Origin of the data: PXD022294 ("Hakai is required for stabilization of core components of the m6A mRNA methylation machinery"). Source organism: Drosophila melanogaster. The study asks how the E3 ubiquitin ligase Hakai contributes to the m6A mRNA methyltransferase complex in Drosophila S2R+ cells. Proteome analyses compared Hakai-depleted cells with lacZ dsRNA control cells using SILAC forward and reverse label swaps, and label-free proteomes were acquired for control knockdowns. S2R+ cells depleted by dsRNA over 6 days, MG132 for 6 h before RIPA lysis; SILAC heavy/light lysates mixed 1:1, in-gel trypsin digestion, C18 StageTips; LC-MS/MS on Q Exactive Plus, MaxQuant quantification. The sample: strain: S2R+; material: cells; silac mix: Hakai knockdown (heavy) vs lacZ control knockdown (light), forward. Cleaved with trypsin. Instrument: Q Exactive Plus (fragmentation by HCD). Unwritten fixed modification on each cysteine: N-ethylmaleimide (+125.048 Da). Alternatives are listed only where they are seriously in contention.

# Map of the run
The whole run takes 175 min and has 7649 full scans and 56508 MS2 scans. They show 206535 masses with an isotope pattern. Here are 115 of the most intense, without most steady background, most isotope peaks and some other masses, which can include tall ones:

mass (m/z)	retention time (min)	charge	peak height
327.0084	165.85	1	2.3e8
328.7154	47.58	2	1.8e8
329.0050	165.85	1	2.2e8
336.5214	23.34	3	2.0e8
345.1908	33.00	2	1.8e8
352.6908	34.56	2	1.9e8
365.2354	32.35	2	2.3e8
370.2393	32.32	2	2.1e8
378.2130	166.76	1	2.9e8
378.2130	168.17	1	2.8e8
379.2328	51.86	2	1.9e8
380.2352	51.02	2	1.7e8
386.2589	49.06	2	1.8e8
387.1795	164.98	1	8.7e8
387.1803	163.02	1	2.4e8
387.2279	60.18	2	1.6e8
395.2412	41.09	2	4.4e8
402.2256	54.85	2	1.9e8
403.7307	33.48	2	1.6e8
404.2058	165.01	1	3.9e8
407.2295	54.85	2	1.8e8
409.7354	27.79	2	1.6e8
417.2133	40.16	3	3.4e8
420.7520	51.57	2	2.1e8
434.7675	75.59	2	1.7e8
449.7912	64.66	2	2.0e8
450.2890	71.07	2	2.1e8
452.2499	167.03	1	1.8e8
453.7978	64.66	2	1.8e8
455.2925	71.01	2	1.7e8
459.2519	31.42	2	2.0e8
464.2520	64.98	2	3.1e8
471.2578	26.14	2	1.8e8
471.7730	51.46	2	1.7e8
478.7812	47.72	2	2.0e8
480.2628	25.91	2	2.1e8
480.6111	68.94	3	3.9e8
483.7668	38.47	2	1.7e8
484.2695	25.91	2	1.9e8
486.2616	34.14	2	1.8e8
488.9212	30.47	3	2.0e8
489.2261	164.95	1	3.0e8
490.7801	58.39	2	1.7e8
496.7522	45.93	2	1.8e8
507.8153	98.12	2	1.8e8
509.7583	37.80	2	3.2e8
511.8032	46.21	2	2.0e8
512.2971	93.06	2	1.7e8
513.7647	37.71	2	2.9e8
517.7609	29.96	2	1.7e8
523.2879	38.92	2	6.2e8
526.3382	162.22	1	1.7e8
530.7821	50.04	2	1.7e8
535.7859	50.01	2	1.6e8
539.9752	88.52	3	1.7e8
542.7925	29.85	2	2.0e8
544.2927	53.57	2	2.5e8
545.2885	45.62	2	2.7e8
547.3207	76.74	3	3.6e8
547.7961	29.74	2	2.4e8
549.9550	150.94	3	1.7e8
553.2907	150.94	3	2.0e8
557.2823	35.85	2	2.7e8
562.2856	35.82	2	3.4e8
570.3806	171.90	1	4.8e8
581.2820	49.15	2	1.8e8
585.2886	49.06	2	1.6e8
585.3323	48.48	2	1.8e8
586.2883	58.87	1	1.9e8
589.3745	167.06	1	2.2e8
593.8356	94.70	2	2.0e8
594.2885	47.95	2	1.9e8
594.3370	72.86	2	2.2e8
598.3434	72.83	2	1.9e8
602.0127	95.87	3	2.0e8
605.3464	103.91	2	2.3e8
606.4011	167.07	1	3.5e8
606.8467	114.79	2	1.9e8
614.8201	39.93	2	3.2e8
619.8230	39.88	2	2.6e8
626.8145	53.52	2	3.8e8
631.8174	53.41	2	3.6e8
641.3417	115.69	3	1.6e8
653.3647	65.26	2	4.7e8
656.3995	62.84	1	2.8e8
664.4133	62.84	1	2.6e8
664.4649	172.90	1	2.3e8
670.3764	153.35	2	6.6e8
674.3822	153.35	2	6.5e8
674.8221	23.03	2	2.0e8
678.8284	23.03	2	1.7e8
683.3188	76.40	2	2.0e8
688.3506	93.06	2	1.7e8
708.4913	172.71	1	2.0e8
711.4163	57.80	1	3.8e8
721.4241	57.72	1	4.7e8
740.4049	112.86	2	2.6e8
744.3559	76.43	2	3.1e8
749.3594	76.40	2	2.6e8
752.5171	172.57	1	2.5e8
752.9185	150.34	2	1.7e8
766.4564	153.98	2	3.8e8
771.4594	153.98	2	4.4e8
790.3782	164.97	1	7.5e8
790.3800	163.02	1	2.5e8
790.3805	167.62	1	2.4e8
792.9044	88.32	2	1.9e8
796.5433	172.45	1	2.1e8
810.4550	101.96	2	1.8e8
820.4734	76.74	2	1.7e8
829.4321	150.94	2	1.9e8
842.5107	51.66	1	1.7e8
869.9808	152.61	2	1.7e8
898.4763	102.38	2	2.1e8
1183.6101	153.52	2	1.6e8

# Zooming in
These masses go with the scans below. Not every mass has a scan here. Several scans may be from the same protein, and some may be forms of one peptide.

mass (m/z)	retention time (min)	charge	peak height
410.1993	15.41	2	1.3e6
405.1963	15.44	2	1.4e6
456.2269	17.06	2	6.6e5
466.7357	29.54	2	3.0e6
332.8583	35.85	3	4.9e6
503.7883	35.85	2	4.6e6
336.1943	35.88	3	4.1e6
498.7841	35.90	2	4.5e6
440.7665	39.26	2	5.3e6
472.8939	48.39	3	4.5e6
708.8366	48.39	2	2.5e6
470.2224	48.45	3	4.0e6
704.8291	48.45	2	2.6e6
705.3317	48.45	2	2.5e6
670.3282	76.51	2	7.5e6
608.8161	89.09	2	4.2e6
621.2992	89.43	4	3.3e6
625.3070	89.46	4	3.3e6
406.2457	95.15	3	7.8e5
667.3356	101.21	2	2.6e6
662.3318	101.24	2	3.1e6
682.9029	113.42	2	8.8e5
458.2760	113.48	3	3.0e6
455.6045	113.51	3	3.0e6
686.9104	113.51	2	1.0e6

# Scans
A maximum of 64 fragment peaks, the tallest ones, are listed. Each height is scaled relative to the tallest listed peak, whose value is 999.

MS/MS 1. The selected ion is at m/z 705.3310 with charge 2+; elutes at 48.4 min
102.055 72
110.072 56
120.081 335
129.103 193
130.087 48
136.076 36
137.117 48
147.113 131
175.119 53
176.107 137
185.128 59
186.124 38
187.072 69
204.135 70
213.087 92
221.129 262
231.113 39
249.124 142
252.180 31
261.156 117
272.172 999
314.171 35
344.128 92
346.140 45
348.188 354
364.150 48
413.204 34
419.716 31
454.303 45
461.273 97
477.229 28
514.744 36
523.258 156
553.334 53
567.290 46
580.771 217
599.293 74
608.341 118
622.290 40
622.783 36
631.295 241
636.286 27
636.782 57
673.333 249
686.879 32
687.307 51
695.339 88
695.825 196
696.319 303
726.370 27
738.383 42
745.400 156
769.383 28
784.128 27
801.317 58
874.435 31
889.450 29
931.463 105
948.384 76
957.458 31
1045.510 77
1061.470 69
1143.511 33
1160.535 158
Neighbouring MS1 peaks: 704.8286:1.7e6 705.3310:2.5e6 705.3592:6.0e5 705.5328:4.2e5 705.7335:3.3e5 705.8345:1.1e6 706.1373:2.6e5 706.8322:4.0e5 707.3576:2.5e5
Suggested sequence: FTDNGEHFISGGK picked at isotope +1 (prob. 99%)
Protein: FI20216p1 (i207, Q9W550)
Fragment matches: 348.188 (y4), 120.081 (imm(F)), 696.319 (parent-NH3(2+)), 221.129 (a2), 631.295 (y12(2+)), 580.771 (y11(2+)), 695.825 (parent-H2O(2+)), 129.103 (y1-H2O), 1160.535 (y11), 523.258 (y10(2+)), 745.400 (y7), 249.124 (b2), 147.113 (y1), 608.341 (y6), 261.156 (y3), 931.463 (y9), 461.273 (y5), 1045.510 (y10), 948.384 (b8), 102.055 (imm(E)), 204.135 (y2), 1061.470 (b9), 187.072 (int. GE), 801.317 (b7), 110.072 (imm(H)), 364.150 (b3), 130.087 (y1-NH3), 346.140 (b3-H2O), 622.290 (y12-H2O(2+)), 231.113 (b2-H2O), 186.124 (y2-H2O), 622.783 (y12-NH3(2+)), 514.744 (y10-NH3(2+)), 1143.511 (y11-NH3), 874.435 (y8)

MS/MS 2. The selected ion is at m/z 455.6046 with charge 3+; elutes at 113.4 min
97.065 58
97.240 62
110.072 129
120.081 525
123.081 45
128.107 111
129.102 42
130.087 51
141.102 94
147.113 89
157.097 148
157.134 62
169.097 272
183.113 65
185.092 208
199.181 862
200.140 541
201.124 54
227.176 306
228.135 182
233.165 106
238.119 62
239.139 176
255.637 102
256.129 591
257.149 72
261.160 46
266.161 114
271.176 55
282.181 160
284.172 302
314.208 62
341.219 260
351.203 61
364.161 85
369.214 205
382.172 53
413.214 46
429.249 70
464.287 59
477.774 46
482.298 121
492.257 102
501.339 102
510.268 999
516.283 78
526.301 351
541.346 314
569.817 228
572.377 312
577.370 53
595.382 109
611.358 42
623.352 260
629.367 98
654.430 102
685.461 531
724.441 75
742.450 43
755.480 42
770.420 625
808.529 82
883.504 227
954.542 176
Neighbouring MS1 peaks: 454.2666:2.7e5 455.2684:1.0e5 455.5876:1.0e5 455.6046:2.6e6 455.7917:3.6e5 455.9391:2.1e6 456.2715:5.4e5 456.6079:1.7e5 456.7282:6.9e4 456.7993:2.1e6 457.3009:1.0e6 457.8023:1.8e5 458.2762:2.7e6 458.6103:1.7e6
Suggested sequence: LLSPAIFLPEHK (prob. 99%)
Protein: FI20216p1 (i207, Q9W550)
Fragment matches: 510.268 (y4), 199.181 (a2), 770.420 (y6), 256.129 (int. SPA), 120.081 (imm(F)), 526.301 (y9(2+)), 227.176 (b2), 284.172 (y2), 169.097 (int. PA), 623.352 (y5), 569.817 (y10(2+)), 883.504 (y7), 185.092 (int. SP), 369.214 (int. LSPA), 954.542 (y8), 282.181 (int. PAI), 157.097 (int. SP-CO), 110.072 (imm(H)), 482.298 (b5), 266.161 (y2-H2O), 595.382 (b6), 233.165 (int. IF-CO), 255.637 (y4(2+)), 492.257 (y4-H2O), 141.102 (int. PA-CO), 147.113 (y1), 364.161 (int. PEH), 724.441 (b7-H2O), 429.249 (int. PAIF), 183.113 (int. LS-H2O), 314.208 (b3), 238.119 (int. SPA-H2O), 351.203 (y9(3+)), 464.287 (b5-H2O), 201.124 (int. LS), 577.370 (b6-H2O), 130.087 (y1-NH3), 261.160 (int. IF), 477.774 (y8(2+)), 413.214 (y3), 742.450 (b7), 129.102 (y1-H2O)

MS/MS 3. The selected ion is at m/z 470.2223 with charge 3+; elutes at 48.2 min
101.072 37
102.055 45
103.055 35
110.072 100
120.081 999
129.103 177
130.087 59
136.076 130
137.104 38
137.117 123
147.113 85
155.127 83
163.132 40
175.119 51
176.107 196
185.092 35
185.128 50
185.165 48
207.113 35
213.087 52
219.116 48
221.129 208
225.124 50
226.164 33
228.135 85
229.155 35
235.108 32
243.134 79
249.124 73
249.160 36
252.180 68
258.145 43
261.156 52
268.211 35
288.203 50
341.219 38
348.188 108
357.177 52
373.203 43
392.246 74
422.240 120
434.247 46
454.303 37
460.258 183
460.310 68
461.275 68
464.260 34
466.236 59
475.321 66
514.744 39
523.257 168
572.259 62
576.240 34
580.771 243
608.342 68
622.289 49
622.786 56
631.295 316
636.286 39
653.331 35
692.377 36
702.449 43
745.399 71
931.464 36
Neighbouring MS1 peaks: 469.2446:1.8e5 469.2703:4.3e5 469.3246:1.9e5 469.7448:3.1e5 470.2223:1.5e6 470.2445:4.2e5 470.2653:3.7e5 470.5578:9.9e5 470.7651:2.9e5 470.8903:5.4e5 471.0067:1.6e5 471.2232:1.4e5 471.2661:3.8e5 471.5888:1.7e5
Suggested sequence: FTDNGEHFISGGK (prob. 99%)
Protein: FI20216p1 (i207, Q9W550)
Fragment matches: 120.081 (imm(F)), 631.295 (y12(2+)), 580.771 (y11(2+)), 221.129 (a2), 129.103 (y1-H2O), 523.257 (y10(2+)), 348.188 (y4), 110.072 (imm(H)), 147.113 (y1), 249.124 (b2), 745.399 (y7), 608.342 (y6), 461.275 (y5), 572.259 (y11-NH3(2+)), 130.087 (y1-NH3), 466.236 (y9(2+)), 622.786 (y12-NH3(2+)), 261.156 (y3), 622.289 (y12-H2O(2+)), 102.055 (imm(E)), 373.203 (y7(2+)), 258.145 (int. ISG), 514.744 (y10-NH3(2+)), 931.464 (y9)

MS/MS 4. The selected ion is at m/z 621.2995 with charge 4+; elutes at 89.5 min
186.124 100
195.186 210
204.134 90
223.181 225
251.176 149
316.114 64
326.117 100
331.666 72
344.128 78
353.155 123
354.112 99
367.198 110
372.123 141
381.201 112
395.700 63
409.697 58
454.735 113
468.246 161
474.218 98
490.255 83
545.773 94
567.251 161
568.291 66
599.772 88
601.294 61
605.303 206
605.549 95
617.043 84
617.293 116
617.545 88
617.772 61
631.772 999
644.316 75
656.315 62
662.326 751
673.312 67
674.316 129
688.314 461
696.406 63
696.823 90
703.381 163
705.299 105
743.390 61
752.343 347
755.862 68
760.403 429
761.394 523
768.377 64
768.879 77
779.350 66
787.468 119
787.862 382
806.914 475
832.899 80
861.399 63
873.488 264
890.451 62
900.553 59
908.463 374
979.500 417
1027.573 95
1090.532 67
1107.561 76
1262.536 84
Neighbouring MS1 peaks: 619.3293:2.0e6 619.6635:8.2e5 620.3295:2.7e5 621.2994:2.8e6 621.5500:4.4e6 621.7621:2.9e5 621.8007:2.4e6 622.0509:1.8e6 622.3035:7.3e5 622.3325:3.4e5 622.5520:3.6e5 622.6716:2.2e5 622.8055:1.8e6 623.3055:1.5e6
Suggested sequence: M(ox)KEYHLEGEEIQAFVGHTYGK (prob. 99%)
Protein: FI20216p1 (i207, Q9W550)
Fragment matches: 631.772 (b10(2+)), 662.326 (y6), 761.394 (y7), 688.314 (b11(2+)), 979.500 (y9), 787.862 (b13(2+)), 908.463 (y8), 752.343 (b12(2+)), 605.303 (y5), 567.251 (b9(2+)), 468.246 (y4), 353.155 (b5(2+)), 617.293 (parent-NH3(4+) iso1), 454.735 (y8(2+)), 381.201 (y7(2+)), 367.198 (y3), 705.299 (b5), 186.124 (y2-H2O), 474.218 (b7(2+)), 545.773 (y10-NH3(2+)), 204.134 (y2), 617.545 (parent-NH3(4+) iso2), 617.043 (parent-NH3(4+)), 1262.536 (b10), 490.255 (y9(2+)), 832.899 (y15(2+)), 768.879 (y14(2+) iso1), 1107.561 (y10), 644.316 (y6-H2O), 331.666 (y6(2+)), 1090.532 (y10-NH3), 316.114 (int. EGE), 768.377 (y14(2+)), 861.399 (b14(2+)), 890.451 (y8-H2O), 743.390 (y7-H2O), 409.697 (b6(2+))

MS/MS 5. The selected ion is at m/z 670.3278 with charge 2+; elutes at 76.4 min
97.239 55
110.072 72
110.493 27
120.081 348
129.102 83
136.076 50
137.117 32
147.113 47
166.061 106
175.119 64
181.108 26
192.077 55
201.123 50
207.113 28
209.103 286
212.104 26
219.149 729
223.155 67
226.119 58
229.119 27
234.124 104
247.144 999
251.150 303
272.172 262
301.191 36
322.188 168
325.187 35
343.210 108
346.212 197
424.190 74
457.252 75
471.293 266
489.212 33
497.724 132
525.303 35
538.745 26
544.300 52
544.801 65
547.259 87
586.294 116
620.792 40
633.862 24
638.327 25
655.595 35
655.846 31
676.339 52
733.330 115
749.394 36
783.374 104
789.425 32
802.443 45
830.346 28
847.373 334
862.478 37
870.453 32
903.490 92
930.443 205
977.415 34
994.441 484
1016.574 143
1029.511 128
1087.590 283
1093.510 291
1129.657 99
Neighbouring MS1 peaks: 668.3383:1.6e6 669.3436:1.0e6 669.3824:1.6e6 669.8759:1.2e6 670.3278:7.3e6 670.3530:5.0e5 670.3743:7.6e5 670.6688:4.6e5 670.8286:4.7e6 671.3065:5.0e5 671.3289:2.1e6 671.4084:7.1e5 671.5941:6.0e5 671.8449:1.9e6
Suggested sequence: VFVFNM(ox)ENAPR (prob. 99%)
Protein: FI20216p1 (i207, Q9W550)
Fragment matches: 247.144 (b2), 219.149 (a2), 994.441 (y8), 120.081 (imm(F)), 847.373 (y7), 1093.510 (y9), 272.172 (y2), 930.443 (y8-CH4SO), 346.212 (b3), 497.724 (y8(2+)), 1029.511 (y9-CH4SO), 586.294 (y5), 733.330 (y6), 343.210 (y3), 783.374 (y7-CH4SO), 547.259 (y9(2+)), 457.252 (y4), 424.190 (y7(2+)), 175.119 (y1), 620.792 (y10(2+)), 977.415 (y8-NH3), 489.212 (y8-NH3(2+)), 830.346 (y7-NH3), 538.745 (y9-NH3(2+)), 638.327 (parent-CH4SO(2+))

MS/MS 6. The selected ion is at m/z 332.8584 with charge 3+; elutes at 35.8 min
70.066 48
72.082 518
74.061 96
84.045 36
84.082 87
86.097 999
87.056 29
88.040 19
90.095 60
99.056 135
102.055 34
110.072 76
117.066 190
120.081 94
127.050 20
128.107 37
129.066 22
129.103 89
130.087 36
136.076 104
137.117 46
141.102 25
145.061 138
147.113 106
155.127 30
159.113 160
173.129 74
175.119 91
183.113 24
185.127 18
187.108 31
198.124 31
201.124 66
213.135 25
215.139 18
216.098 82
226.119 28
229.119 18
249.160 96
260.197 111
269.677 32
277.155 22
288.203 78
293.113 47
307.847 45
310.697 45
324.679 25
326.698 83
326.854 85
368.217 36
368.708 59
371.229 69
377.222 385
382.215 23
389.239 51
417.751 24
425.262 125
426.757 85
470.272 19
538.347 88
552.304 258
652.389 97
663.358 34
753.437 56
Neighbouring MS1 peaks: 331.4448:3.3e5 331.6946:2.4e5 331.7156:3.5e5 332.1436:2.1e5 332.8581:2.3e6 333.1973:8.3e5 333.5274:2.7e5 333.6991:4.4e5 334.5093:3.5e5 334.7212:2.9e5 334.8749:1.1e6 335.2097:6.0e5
Suggested sequence: GSVTNLHIR (prob. 99%)
Protein: FI20216p1 (i207, Q9W550)
Fragment matches: 86.097 (imm(L/I)), 72.082 (imm(V)), 377.222 (y6(2+)), 117.066 (a2), 159.113 (int. SV-CO), 145.061 (b2), 425.262 (y3), 652.389 (y5), 74.061 (imm(T)), 175.119 (y1), 538.347 (y4), 326.854 (parent-H2O(3+)), 426.757 (y7(2+)), 326.698 (y5(2+)), 216.098 (int. TN), 288.203 (y2), 110.072 (imm(H)), 173.129 (int. VT-CO), 201.124 (int. VT), 368.708 (y6-NH3(2+)), 753.437 (y6), 368.217 (y6-H2O(2+)), 269.677 (y4(2+)), 187.108 (int. SV), 87.056 (imm(N)), 226.119 (b3-H2O), 213.135 (y3(2+)), 183.113 (int. VT-H2O), 417.751 (y7-H2O(2+)), 127.050 (b2-H2O), 470.272 (y8(2+))

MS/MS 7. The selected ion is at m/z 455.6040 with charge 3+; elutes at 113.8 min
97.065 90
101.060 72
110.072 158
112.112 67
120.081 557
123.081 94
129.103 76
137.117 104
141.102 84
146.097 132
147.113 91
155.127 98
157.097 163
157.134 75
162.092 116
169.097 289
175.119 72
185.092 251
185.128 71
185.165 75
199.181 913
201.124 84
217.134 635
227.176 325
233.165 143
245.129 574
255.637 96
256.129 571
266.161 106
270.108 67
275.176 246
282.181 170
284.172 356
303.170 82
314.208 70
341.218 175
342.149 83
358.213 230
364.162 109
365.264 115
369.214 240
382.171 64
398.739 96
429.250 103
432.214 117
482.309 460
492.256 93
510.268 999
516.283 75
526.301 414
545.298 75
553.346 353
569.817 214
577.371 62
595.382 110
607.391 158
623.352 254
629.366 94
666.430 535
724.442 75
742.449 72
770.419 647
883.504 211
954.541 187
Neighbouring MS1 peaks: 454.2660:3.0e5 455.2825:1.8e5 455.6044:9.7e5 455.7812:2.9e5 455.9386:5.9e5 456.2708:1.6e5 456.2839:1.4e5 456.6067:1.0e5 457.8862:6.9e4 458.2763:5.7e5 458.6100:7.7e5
Same precursor as scan 2 and at about the same time. Shared peaks include scan 2's y4, y4(2+), y5, y6, y7, y8, y9(2+) and y10(2+).
Suggested sequence: LLSPAIFLPEHK (prob. 99%)
Protein: FI20216p1 (i207, Q9W550)
Fragment matches: 510.268 (y4), 199.181 (a2), 770.419 (y6), 256.129 (int. SPA), 120.081 (imm(F)), 526.301 (y9(2+)), 284.172 (y2), 227.176 (b2), 169.097 (int. PA), 623.352 (y5), 185.092 (int. SP), 369.214 (int. LSPA), 358.213 (int. FLP), 569.817 (y10(2+)), 883.504 (y7), 954.541 (y8), 282.181 (int. PAI), 157.097 (int. SP-CO), 110.072 (imm(H)), 595.382 (b6), 364.162 (int. PEH), 266.161 (y2-H2O), 429.250 (int. PAIF), 255.637 (y4(2+)), 492.256 (y4-H2O), 147.113 (y1), 141.102 (int. PA-CO), 201.124 (int. LS), 303.170 (y5-H2O(2+)), 129.103 (y1-H2O), 157.134 (int. AI-CO), 724.442 (b7-H2O), 742.449 (b7), 185.128 (int. AI), 314.208 (b3), 577.371 (b6-H2O)

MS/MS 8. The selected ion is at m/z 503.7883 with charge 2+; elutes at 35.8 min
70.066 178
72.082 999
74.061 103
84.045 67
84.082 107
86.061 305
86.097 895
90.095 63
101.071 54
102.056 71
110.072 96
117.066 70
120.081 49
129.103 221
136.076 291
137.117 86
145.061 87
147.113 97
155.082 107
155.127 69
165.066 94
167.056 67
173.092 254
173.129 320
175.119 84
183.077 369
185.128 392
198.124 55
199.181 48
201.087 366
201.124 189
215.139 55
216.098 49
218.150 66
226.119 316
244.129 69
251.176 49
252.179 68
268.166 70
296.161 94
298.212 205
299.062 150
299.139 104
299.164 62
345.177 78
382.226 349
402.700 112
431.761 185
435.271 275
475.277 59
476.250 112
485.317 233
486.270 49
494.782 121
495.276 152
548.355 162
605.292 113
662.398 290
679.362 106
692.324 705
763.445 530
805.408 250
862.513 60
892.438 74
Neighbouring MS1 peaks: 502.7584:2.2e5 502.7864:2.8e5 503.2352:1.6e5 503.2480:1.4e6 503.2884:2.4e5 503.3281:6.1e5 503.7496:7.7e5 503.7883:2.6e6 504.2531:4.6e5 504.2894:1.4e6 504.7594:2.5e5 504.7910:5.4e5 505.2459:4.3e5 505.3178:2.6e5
Against scan 6, the neutral mass is about 10.01 Da heavier. Shared peaks include scan 6's b2. Shifted by that mass: that scan's y1 to 185.128, y2 to 298.212, y3 to 435.271, y4 to 548.355, y5 to 662.398.
Suggested sequence: GSVTNLHIR(+10) (prob. 99%)
Protein: FI20216p1 (i207, Q9W550)
Fragment matches: 72.082 (imm(V)), 86.097 (imm(L/I)), 763.445 (y6), 185.128 (y1), 382.226 (y6(2+)), 173.129 (int. VT-CO), 226.119 (b3-H2O), 662.398 (y5), 435.271 (y3), 298.212 (y2), 201.124 (int. VT), 431.761 (y7(2+)), 548.355 (y4), 495.276 (parent-NH3(2+)), 494.782 (parent-H2O(2+)), 74.061 (imm(T)), 110.072 (imm(H)), 145.061 (b2), 345.177 (b4), 117.066 (a2), 244.129 (b3), 862.513 (y7), 475.277 (y8(2+)), 216.098 (int. TN)

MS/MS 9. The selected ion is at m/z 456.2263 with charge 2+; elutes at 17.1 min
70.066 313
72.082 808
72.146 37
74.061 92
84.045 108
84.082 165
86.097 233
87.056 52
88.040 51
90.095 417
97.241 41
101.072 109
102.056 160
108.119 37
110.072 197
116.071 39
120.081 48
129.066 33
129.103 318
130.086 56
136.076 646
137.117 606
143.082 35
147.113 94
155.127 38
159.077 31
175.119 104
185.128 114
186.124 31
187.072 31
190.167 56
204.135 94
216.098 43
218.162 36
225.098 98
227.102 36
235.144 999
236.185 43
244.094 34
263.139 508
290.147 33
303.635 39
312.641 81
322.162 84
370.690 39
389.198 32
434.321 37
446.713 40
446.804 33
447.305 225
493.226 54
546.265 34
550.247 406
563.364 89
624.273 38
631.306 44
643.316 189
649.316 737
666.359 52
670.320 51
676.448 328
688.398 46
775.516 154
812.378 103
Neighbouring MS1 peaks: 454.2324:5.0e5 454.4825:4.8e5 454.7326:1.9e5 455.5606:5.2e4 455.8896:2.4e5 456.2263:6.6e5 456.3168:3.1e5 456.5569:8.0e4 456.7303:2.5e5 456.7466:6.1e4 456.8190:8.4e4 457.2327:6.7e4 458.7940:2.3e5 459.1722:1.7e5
Suggested sequence: VYVGSSDGK (prob. 99%)
Protein: FI20216p1 (i207, Q9W550)
Fragment matches: 235.144 (a2), 72.082 (imm(V)), 649.316 (y7), 136.076 (imm(Y)), 263.139 (b2), 550.247 (y6), 129.103 (y1-H2O), 84.082 (imm(K-NH3)), 812.378 (y8), 147.113 (y1), 204.135 (y2), 130.086 (y1-NH3), 493.226 (y5), 88.040 (imm(D)), 631.306 (y7-H2O), 186.124 (y2-H2O)

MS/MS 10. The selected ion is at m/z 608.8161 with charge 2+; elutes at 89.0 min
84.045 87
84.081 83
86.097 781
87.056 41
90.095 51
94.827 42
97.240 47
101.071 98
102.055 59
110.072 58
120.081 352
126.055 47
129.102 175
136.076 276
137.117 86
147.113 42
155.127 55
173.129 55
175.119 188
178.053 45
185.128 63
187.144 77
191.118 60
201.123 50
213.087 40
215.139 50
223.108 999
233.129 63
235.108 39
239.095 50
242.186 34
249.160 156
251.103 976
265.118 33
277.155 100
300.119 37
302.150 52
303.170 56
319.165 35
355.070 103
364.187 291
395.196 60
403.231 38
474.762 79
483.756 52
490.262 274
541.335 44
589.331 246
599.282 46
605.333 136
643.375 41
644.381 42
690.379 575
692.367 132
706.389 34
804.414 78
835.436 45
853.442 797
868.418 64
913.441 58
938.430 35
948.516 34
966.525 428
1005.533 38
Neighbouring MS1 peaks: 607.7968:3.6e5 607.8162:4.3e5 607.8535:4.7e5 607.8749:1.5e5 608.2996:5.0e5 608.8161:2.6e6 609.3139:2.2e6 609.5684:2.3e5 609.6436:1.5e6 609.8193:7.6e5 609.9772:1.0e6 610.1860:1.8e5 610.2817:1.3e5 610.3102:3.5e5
Suggested sequence: SYLYTVSLDR (prob. 99%)
Protein: FI20216p1 (i207, Q9W550)
Fragment matches: 223.108 (a2), 251.103 (b2), 853.442 (y7), 86.097 (imm(L/I)), 690.379 (y6), 966.525 (y8), 364.187 (b3), 136.076 (imm(Y)), 490.262 (y4), 589.331 (y5), 175.119 (y1), 249.160 (int. YL-CO), 277.155 (int. YL), 474.762 (y8-H2O(2+)), 173.129 (int. TV-CO), 201.123 (int. TV), 835.436 (y7-H2O), 403.231 (y3), 948.516 (y8-H2O), 265.118 (int. YT)

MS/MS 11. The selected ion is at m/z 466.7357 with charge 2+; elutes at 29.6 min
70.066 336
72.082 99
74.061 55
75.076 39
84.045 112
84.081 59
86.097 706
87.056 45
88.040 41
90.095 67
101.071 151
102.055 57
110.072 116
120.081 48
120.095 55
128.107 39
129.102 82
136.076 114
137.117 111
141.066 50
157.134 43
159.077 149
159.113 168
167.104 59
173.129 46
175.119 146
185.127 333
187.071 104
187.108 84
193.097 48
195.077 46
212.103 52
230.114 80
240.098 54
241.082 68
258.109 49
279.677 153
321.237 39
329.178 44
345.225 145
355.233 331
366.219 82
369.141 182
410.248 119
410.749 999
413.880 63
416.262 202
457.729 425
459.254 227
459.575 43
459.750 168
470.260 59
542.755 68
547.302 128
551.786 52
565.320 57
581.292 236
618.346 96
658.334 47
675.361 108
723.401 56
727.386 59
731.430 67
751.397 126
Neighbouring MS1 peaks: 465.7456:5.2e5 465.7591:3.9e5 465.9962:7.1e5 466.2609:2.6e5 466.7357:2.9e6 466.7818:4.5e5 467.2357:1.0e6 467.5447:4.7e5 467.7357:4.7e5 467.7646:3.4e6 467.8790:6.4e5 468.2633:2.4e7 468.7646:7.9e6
Suggested sequence: QEQMAGLR (prob. 99%)
Protein: FI20216p1 (i207, Q9W550)
Fragment matches: 86.097 (imm(L/I)), 457.729 (parent-H2O(2+)), 416.262 (y4), 369.141 (b3-NH3), 101.071 (a1), 175.119 (y1), 345.225 (y3), 547.302 (y5), 84.045 (imm(E-H2O)), 675.361 (y6), 230.114 (a2), 241.082 (b2-NH3), 102.055 (imm(E)), 240.098 (b2-H2O), 258.109 (b2), 658.334 (y6-NH3)

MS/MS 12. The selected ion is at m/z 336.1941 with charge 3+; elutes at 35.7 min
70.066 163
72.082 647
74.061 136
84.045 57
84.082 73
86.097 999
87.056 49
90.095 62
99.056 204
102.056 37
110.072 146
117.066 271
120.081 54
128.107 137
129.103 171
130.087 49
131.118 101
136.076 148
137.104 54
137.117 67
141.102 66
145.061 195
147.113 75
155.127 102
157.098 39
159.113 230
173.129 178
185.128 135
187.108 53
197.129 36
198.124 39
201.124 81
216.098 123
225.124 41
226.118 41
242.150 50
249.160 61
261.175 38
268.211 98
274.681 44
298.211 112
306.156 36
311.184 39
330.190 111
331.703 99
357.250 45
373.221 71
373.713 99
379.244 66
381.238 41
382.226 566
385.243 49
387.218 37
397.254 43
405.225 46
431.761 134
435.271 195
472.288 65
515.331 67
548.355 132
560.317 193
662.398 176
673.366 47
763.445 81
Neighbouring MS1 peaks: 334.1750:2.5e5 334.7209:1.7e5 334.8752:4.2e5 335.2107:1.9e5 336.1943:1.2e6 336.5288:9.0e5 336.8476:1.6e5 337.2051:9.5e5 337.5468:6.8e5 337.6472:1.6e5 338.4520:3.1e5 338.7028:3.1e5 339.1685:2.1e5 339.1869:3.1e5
Same neutral mass as scan 8, at another charge and at about the same time. Recurring here: that scan's y1, y2, y3, y4, y5, y6, y6(2+) and y7(2+).
Suggested sequence: GSVTNLHIR(+10) (prob. 99%)
Protein: FI20216p1 (i207, Q9W550)
Fragment matches: 86.097 (imm(L/I)), 72.082 (imm(V)), 382.226 (y6(2+)), 117.066 (a2), 159.113 (int. SV-CO), 145.061 (b2), 435.271 (y3), 173.129 (int. VT-CO), 662.398 (y5), 110.072 (imm(H)), 74.061 (imm(T)), 185.128 (y1), 431.761 (y7(2+)), 548.355 (y4), 216.098 (int. TN), 298.211 (y2), 330.190 (parent-H2O(3+)), 331.703 (y5(2+)), 373.713 (y6-NH3(2+)), 201.124 (int. VT), 763.445 (y6), 373.221 (y6-H2O(2+)), 187.108 (int. SV), 87.056 (imm(N)), 274.681 (y4(2+)), 226.118 (b3-H2O)

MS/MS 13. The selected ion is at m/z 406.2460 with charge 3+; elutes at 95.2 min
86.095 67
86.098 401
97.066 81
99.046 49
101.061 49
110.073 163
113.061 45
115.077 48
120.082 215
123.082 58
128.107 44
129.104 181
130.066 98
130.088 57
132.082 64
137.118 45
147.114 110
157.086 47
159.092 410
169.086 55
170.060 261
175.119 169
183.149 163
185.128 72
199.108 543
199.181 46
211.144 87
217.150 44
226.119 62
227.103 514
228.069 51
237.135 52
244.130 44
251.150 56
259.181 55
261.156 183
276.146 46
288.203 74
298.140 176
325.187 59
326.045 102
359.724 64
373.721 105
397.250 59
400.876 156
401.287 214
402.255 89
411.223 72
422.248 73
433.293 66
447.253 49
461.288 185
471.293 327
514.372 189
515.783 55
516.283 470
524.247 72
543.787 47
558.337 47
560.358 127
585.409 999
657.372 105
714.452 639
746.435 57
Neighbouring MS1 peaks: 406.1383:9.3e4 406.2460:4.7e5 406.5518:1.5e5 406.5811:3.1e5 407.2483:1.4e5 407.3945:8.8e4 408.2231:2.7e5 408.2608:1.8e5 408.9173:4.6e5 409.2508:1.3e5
Suggested sequence: PLLHVWPINK (prob. 99%)
Protein: FI20216p1 (i207, Q9W550)
Fragment matches: 159.092 (imm(W)), 471.293 (y4), 461.288 (b4), 261.156 (y2), 129.104 (y1-H2O), 183.149 (a2), 110.073 (imm(H)), 560.358 (b5), 147.114 (y1), 373.721 (b6(2+)), 657.372 (y5), 211.144 (b2), 422.248 (b7(2+)), 86.095 (imm(L/I)), 433.293 (a4), 325.187 (int. PIN), 746.435 (b6), 130.088 (y1-NH3), 447.253 (y7(2+)), 244.130 (y2-NH3)

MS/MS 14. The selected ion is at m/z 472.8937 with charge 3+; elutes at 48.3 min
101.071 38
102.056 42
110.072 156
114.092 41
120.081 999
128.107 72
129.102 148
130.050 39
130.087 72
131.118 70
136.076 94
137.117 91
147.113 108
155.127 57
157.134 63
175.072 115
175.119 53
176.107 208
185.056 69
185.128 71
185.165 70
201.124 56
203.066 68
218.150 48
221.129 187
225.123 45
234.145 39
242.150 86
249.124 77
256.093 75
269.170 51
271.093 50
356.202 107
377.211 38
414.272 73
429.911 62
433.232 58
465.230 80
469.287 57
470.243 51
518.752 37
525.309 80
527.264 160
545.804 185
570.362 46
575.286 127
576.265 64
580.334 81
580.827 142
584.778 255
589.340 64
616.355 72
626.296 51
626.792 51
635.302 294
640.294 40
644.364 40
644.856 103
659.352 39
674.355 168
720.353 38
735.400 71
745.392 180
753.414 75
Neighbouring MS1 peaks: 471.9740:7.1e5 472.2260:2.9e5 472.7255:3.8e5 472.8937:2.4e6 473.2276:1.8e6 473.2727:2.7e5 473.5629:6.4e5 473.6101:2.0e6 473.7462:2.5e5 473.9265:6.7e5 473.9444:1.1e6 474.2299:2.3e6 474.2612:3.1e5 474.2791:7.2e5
Relative to scan 3, the neutral mass is about 8.01 Da heavier. Recurring here: that scan's b2. Moved by the same mass: that scan's y1 to 155.127, y3 to 269.170, y4 to 356.202, y5 to 469.287, y6 to 616.355.
Suggested sequence: FTDNGEHFISGGK(+8) (prob. 99%)
Protein: FI20216p1 (i207, Q9W550)
Fragment matches: 120.081 (imm(F)), 635.302 (y12(2+)), 584.778 (y11(2+)), 221.129 (a2), 527.264 (y10(2+)), 110.072 (imm(H)), 356.202 (y4), 137.117 (y1-H2O), 249.124 (b2), 753.414 (y7), 616.355 (y6), 735.400 (y7-H2O), 576.265 (y11-NH3(2+)), 469.287 (y5), 155.127 (y1), 201.124 (int. IS), 470.243 (y9(2+)), 269.170 (y3), 626.792 (y12-NH3(2+)), 626.296 (y12-H2O(2+)), 102.056 (imm(E)), 377.211 (y7(2+)), 518.752 (y10-NH3(2+))

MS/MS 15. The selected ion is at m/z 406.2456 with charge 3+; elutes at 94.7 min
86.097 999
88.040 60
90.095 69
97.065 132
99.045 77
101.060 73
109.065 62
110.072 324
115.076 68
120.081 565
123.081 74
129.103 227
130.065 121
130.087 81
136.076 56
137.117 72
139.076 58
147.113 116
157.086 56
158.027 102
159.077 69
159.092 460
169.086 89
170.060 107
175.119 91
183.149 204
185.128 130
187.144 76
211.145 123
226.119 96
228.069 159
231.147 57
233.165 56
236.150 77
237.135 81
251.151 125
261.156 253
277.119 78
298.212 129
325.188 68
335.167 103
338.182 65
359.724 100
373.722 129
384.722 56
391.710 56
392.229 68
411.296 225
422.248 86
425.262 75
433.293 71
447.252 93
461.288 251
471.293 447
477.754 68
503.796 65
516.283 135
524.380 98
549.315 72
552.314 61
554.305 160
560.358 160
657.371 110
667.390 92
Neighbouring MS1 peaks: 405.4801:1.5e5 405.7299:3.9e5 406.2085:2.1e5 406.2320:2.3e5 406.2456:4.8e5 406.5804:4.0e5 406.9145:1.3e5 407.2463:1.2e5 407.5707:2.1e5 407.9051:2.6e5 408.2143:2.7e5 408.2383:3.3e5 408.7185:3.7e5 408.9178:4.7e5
Same precursor as scan 13 and at about the same time. The peaks in common include scan 13's b5, b6(2+), b7(2+), y1, y2, y4, y5 and y7(2+).
Suggested sequence: PLLHVWPINK (prob. 99%)
Protein: FI20216p1 (i207, Q9W550)
Fragment matches: 86.097 (imm(L/I)), 159.092 (imm(W)), 471.293 (y4), 110.072 (imm(H)), 261.156 (y2), 461.288 (b4), 129.103 (y1-H2O), 183.149 (a2), 560.358 (b5), 373.722 (b6(2+)), 251.151 (int. LH), 211.145 (b2), 147.113 (y1), 657.371 (y5), 447.252 (y7(2+)), 422.248 (b7(2+)), 130.087 (y1-NH3), 237.135 (int. HV), 236.150 (y4(2+)), 433.293 (a4), 325.188 (int. PIN), 503.796 (y8(2+)), 231.147 (b4(2+))

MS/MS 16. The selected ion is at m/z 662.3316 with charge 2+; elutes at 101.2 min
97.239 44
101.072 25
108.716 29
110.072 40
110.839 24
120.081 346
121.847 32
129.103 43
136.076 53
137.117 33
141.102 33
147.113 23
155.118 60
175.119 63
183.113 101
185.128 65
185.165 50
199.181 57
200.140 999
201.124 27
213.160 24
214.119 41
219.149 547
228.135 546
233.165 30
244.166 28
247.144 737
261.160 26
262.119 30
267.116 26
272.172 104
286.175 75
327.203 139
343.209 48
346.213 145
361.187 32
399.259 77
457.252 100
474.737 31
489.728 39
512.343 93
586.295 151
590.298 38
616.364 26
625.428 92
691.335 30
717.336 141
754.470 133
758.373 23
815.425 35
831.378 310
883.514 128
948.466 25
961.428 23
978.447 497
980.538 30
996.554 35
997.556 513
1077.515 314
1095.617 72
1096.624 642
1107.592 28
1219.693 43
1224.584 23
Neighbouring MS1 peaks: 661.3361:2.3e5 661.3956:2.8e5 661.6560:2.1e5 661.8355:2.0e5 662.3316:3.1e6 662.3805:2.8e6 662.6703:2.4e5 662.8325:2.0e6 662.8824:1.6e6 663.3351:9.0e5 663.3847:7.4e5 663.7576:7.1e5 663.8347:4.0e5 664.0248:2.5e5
Relative to scan 5, this peptide measures about 15.99 Da lighter. The peaks in common include scan 5's b2, b3, y1, y2, y3, y4 and y5. Shifted by that mass, divided by the ion's charge: scan 5's y6 to 717.336, y7 to 831.378, y8 to 978.447, y8(2+) to 489.728, y9 to 1077.515.
Suggested sequence: VFVFNMENAPR (prob. 99%)
Protein: FI20216p1 (i207, Q9W550)
Fragment matches: 247.144 (b2), 219.149 (a2), 978.447 (y8), 120.081 (imm(F)), 1077.515 (y9), 831.378 (y7), 586.295 (y5), 346.213 (b3), 717.336 (y6), 272.172 (y2), 457.252 (y4), 175.119 (y1), 343.209 (y3), 489.728 (y8(2+)), 590.298 (b5-NH3), 361.187 (int. VFN), 262.119 (int. FN), 961.428 (y8-NH3), 1224.584 (y10)

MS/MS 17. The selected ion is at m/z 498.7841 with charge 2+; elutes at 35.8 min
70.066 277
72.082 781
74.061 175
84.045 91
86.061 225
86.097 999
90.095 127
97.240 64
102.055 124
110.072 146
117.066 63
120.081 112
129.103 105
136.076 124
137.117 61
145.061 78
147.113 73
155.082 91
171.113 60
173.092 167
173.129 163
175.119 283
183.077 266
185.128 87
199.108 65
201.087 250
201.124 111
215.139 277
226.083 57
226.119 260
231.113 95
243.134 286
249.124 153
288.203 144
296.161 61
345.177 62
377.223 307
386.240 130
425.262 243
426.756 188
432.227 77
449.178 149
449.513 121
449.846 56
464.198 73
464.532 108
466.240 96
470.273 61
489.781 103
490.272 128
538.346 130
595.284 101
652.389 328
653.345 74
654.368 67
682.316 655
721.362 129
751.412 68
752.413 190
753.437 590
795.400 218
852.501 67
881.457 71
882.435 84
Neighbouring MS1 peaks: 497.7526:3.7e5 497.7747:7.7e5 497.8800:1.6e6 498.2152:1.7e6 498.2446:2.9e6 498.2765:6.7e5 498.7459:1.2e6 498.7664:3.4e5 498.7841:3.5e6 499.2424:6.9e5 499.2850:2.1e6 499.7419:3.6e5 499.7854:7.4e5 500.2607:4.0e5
Same neutral mass as scan 6, at another charge and at about the same time. Shared peaks include scan 6's y2, y3, y4, y5, y6, y6(2+), y7(2+) and y8(2+).
Suggested sequence: GSVTNLHIR (prob. 99%)
Protein: FI20216p1 (i207, Q9W550)
Fragment matches: 86.097 (imm(L/I)), 72.082 (imm(V)), 753.437 (y6), 652.389 (y5), 377.223 (y6(2+)), 175.119 (y1), 226.119 (b3-H2O), 425.262 (y3), 426.756 (y7(2+)), 74.061 (imm(T)), 173.129 (int. VT-CO), 110.072 (imm(H)), 288.203 (y2), 538.346 (y4), 490.272 (parent-NH3(2+)), 201.124 (int. VT), 489.781 (parent-H2O(2+)), 466.240 (int. TNLH), 145.061 (b2), 852.501 (y7), 117.066 (a2), 345.177 (b4), 470.273 (y8(2+))

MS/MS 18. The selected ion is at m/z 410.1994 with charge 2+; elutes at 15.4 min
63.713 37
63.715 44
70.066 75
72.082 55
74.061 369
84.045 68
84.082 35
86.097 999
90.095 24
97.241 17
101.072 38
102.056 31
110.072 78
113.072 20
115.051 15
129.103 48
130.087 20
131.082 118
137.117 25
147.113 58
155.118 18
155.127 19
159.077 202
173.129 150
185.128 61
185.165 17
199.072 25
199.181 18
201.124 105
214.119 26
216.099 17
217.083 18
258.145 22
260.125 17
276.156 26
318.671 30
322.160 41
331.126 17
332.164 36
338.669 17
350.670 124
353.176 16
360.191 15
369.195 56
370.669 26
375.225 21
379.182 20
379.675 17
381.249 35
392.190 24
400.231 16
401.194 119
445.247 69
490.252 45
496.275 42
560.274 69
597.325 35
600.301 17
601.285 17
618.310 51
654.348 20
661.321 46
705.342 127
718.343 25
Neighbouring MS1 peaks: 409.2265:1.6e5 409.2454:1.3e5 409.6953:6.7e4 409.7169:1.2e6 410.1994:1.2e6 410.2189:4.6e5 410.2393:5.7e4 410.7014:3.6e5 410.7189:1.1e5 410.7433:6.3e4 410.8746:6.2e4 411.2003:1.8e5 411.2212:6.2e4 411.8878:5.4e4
Suggested sequence: TGTDLM(ox)R(+10) (prob. 99%)
Protein: FI20216p1 (i207, Q9W550)
Fragment matches: 86.097 (imm(L/I)), 74.061 (a1), 159.077 (b2), 350.670 (y6-H2O(2+)), 401.194 (parent-H2O(2+)), 131.082 (a2), 560.274 (y4), 445.247 (y3), 185.128 (y1), 661.321 (y5), 496.275 (y4-CH4SO), 322.160 (y5-H2O(2+)), 332.164 (y2), 597.325 (y5-CH4SO), 381.249 (y3-CH4SO), 199.072 (int. TD-H2O), 718.343 (y6), 654.348 (y6-CH4SO), 217.083 (int. TD), 260.125 (b3)

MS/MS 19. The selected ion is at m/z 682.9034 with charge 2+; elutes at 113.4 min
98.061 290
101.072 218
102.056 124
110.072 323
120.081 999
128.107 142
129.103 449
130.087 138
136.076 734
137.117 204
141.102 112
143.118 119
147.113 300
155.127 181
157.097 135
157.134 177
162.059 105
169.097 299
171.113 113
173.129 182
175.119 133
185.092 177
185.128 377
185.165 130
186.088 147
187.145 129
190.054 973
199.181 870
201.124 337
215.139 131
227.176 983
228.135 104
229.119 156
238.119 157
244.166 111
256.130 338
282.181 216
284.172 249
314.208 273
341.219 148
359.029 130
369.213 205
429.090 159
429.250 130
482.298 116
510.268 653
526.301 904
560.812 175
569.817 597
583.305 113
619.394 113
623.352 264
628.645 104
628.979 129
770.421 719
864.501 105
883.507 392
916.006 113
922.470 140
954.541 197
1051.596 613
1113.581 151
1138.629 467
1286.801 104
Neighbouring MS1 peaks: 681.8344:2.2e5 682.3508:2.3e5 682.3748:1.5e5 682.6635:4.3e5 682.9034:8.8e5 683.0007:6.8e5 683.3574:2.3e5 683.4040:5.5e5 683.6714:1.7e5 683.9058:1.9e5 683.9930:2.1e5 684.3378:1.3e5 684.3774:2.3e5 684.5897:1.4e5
The same neutral mass as scan 2, at another charge and at about the same time. The peaks in common include scan 2's y2, y4, y5, y6, y7, y8, y9(2+) and y10(2+).
Suggested sequence: LLSPAIFLPEHK (prob. 99%)
Protein: FI20216p1 (i207, Q9W550)
Fragment matches: 120.081 (imm(F)), 227.176 (b2), 526.301 (y9(2+)), 199.181 (a2), 770.421 (y6), 510.268 (y4), 1051.596 (y9), 569.817 (y10(2+)), 1138.629 (y10), 129.103 (y1-H2O), 883.507 (y7), 185.128 (int. AI), 256.130 (int. SPA), 201.124 (int. LS), 110.072 (imm(H)), 147.113 (y1), 169.097 (int. PA), 314.208 (b3), 623.352 (y5), 284.172 (y2), 282.181 (int. PAI), 369.213 (int. LSPA), 954.541 (y8), 173.129 (int. LS-CO), 185.092 (int. SP), 157.134 (int. AI-CO), 560.812 (y10-H2O(2+)), 238.119 (int. SPA-H2O), 130.087 (y1-NH3), 157.097 (int. SP-CO), 429.250 (int. PAIF), 102.056 (imm(E)), 482.298 (b5), 141.102 (int. PA-CO)

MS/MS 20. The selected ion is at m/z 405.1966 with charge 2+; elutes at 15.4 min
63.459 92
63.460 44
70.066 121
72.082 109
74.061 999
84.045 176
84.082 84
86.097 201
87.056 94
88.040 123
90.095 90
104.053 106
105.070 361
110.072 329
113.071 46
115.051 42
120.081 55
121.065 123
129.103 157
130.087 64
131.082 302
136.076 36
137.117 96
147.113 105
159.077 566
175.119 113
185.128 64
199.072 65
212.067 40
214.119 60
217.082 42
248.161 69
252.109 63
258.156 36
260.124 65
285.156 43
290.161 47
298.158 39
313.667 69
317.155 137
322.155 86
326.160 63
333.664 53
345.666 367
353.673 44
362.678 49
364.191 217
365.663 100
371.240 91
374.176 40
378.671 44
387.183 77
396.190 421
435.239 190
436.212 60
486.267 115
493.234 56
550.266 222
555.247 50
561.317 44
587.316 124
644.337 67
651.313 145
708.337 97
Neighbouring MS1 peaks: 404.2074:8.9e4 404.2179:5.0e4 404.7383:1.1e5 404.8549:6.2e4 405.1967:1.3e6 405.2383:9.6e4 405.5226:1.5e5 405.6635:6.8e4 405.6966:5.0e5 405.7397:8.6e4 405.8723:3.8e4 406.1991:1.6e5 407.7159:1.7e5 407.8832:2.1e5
Compared with scan 18, this peptide measures about 10.01 Da lighter. Shared peaks include that scan's b2 and b3. Shifted by that mass: scan 18's y1 to 175.119, y2 to 322.155, y3 to 435.239, y4 to 550.266, y5 to 651.313.
Suggested sequence: TGTDLM(ox)R (prob. 99%)
Protein: FI20216p1 (i207, Q9W550)
Fragment matches: 74.061 (a1), 159.077 (b2), 396.190 (parent-H2O(2+)), 345.666 (y6-H2O(2+)), 131.082 (a2), 550.266 (y4), 86.097 (imm(L/I)), 435.239 (y3), 651.313 (y5), 317.155 (y5-H2O(2+)), 587.316 (y5-CH4SO), 88.040 (imm(D)), 486.267 (y4-CH4SO), 175.119 (y1), 104.053 (imm(M)), 708.337 (y6), 371.240 (y3-CH4SO), 322.155 (y2), 644.337 (y6-CH4SO), 260.124 (b3), 199.072 (int. TD-H2O), 326.160 (y5(2+)), 217.082 (int. TD), 258.156 (y2-CH4SO)

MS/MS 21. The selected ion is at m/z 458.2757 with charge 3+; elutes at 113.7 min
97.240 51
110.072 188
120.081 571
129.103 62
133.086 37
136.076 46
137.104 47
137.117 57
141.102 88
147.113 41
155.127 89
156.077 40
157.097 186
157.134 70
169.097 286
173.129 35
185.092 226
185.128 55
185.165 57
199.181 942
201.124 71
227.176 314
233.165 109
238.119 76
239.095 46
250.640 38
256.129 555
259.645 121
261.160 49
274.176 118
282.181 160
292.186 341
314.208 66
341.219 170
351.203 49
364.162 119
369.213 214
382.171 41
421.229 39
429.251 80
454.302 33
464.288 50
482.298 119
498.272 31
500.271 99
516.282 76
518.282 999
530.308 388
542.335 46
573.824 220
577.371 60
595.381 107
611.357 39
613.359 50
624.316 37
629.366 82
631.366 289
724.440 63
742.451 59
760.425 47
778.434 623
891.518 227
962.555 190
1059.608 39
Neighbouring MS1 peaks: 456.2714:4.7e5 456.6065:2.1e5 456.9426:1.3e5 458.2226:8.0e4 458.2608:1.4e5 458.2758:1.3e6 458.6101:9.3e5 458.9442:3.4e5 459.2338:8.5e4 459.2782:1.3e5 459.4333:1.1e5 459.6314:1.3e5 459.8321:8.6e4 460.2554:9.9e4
Relative to scan 19, the neutral mass is about 8.01 Da heavier. The peaks in common include scan 19's b2, b3 and b5. Shifted by that mass: that scan's y1 to 155.127, y2 to 292.186, y4 to 518.282, y5 to 631.366, y6 to 778.434.
Suggested sequence: LLSPAIFLPEHK(+8) (prob. 99%)
Protein: FI20216p1 (i207, Q9W550)
Fragment matches: 518.282 (y4), 199.181 (a2), 778.434 (y6), 120.081 (imm(F)), 256.129 (int. SPA), 530.308 (y9(2+)), 292.186 (y2), 227.176 (b2), 631.366 (y5), 169.097 (int. PA), 891.518 (y7), 185.092 (int. SP), 573.824 (y10(2+)), 369.213 (int. LSPA), 962.555 (y8), 110.072 (imm(H)), 157.097 (int. SP-CO), 282.181 (int. PAI), 259.645 (y4(2+)), 364.162 (int. PEH), 482.298 (b5), 274.176 (y2-H2O), 233.165 (int. IF-CO), 595.381 (b6), 500.271 (y4-H2O), 155.127 (y1), 141.102 (int. PA-CO), 429.251 (int. PAIF), 238.119 (int. SPA-H2O), 201.124 (int. LS), 157.134 (int. AI-CO), 314.208 (b3), 724.440 (b7-H2O), 577.371 (b6-H2O), 742.451 (b7), 137.117 (y1-H2O), 185.128 (int. AI), 464.288 (b5-H2O), 613.359 (y5-H2O), 261.160 (int. IF), 760.425 (y6-H2O), 542.335 (int. PAIFL), 421.229 (y3), 1059.608 (y9), 250.640 (y4-H2O(2+)), 173.129 (int. LS-CO), 454.302 (a5)

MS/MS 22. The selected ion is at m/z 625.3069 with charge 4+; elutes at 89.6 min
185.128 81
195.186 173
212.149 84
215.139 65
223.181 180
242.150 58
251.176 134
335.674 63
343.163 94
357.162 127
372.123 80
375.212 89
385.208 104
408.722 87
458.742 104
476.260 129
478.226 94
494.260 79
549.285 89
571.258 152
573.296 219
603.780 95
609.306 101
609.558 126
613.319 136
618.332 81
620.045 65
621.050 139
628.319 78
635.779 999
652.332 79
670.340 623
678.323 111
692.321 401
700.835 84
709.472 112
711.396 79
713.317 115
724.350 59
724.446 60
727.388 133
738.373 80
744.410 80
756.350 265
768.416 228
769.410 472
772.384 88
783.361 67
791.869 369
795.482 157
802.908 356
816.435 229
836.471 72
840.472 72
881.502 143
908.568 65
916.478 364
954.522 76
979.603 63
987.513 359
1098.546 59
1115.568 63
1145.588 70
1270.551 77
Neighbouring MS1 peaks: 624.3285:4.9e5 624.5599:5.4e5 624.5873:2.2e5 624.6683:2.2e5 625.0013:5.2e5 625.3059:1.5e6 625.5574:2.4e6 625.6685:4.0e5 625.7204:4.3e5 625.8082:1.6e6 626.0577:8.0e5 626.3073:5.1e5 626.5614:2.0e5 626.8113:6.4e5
Suggested sequence: M(ox)K(+8)EYHLEGEEIQAFVGHTYGK(+8) (prob. 99%)
Protein: FI20216p1 (i207, Q9W550)
Fragment matches: 635.779 (b10(2+)), 670.340 (y6), 769.410 (y7), 692.321 (b11(2+)), 791.869 (b13(2+)), 916.478 (y8), 987.513 (y9), 756.350 (b12(2+)), 571.258 (b9(2+)), 621.050 (parent-NH3(4+)), 613.319 (y5), 476.260 (y4), 357.162 (b5(2+)), 609.558 (parent-CH4SO(4+) iso1), 713.317 (b5), 458.742 (y8(2+)), 385.208 (y7(2+)), 609.306 (parent-CH4SO(4+)), 478.226 (b7(2+)), 375.212 (y3), 549.285 (y10-H2O(2+)), 772.384 (y14(2+)), 212.149 (y2), 652.332 (y6-H2O), 494.260 (y9(2+)), 1270.551 (b10), 783.361 (b13-NH3(2+)), 335.674 (y6(2+)), 1115.568 (y10), 1098.546 (y10-NH3), 242.150 (int. IQ)

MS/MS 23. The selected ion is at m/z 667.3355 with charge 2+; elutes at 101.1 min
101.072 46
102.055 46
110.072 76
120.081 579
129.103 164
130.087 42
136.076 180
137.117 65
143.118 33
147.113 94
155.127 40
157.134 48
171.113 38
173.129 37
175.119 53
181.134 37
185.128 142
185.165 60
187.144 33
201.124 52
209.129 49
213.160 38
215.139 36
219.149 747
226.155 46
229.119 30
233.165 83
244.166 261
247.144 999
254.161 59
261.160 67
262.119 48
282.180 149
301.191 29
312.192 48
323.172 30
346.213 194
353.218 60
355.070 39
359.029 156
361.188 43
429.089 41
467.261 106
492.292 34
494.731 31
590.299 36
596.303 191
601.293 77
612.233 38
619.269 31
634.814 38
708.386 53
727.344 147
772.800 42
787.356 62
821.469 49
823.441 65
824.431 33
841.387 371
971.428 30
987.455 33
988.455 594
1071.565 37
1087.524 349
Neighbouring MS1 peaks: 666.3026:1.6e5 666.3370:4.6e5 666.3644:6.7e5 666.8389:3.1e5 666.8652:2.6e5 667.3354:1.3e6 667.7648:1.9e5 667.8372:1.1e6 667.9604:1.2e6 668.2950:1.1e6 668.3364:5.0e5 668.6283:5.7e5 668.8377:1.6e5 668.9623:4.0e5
Relative to scan 16, the neutral mass is about 10.01 Da heavier. The peaks in common include scan 16's b2 and b3. Moved by the same mass: that scan's y1 to 185.128, y2 to 282.180, y3 to 353.218, y4 to 467.261, y5 to 596.303.
Suggested sequence: VFVFNMENAPR(+10) (prob. 99%)
Protein: FI20216p1 (i207, Q9W550)
Fragment matches: 247.144 (b2), 219.149 (a2), 988.455 (y8), 120.081 (imm(F)), 841.387 (y7), 1087.524 (y9), 346.213 (b3), 596.303 (y5), 282.180 (y2), 727.344 (y6), 185.128 (y1), 467.261 (y4), 353.218 (y3), 262.119 (int. FN), 102.055 (imm(E)), 361.188 (int. VFN), 590.299 (b5-NH3), 494.731 (y8(2+)), 971.428 (y8-NH3)

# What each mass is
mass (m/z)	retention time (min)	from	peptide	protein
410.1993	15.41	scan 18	TGTDLM(ox)R(+10)	i207
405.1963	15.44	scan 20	TGTDLM(ox)R	i207
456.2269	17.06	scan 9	VYVGSSDGK	i207
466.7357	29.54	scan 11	QEQMAGLR	i207
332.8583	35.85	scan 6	GSVTNLHIR	i207
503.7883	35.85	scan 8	GSVTNLHIR(+10)	i207
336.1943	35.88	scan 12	GSVTNLHIR(+10)	i207
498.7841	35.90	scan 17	GSVTNLHIR	i207
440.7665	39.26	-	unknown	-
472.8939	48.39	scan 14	FTDNGEHFISGGK(+8)	i207
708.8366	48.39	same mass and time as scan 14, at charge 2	FTDNGEHFISGGK(+8)	i207
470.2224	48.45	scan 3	FTDNGEHFISGGK	i207
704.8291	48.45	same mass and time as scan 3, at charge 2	FTDNGEHFISGGK	i207
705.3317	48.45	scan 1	FTDNGEHFISGGK picked at isotope +1	i207
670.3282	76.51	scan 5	VFVFNM(ox)ENAPR	i207
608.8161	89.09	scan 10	SYLYTVSLDR	i207
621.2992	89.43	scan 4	M(ox)KEYHLEGEEIQAFVGHTYGK	i207
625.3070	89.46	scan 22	M(ox)K(+8)EYHLEGEEIQAFVGHTYGK(+8)	i207
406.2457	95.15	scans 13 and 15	PLLHVWPINK	i207
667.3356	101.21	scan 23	VFVFNMENAPR(+10)	i207
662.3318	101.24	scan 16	VFVFNMENAPR	i207
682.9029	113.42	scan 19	LLSPAIFLPEHK	i207
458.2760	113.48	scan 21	LLSPAIFLPEHK(+8)	i207
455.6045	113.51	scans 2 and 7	LLSPAIFLPEHK	i207
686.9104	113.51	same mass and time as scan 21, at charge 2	LLSPAIFLPEHK(+8)	i207

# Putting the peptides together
- Scans 1, 2, 3, 4, 5, 6, 7, 8, 9, 10, 11, 12, 13, 14, 15, 16, 17, 18, 19, 20, 21, 22 and 23: 10 peptides of FI20216p1 (i207, Q9W550). These scans cover residues 27-33, 61-78, 131-143, 193-202, 236-276 and 317-337 of its 506 residues.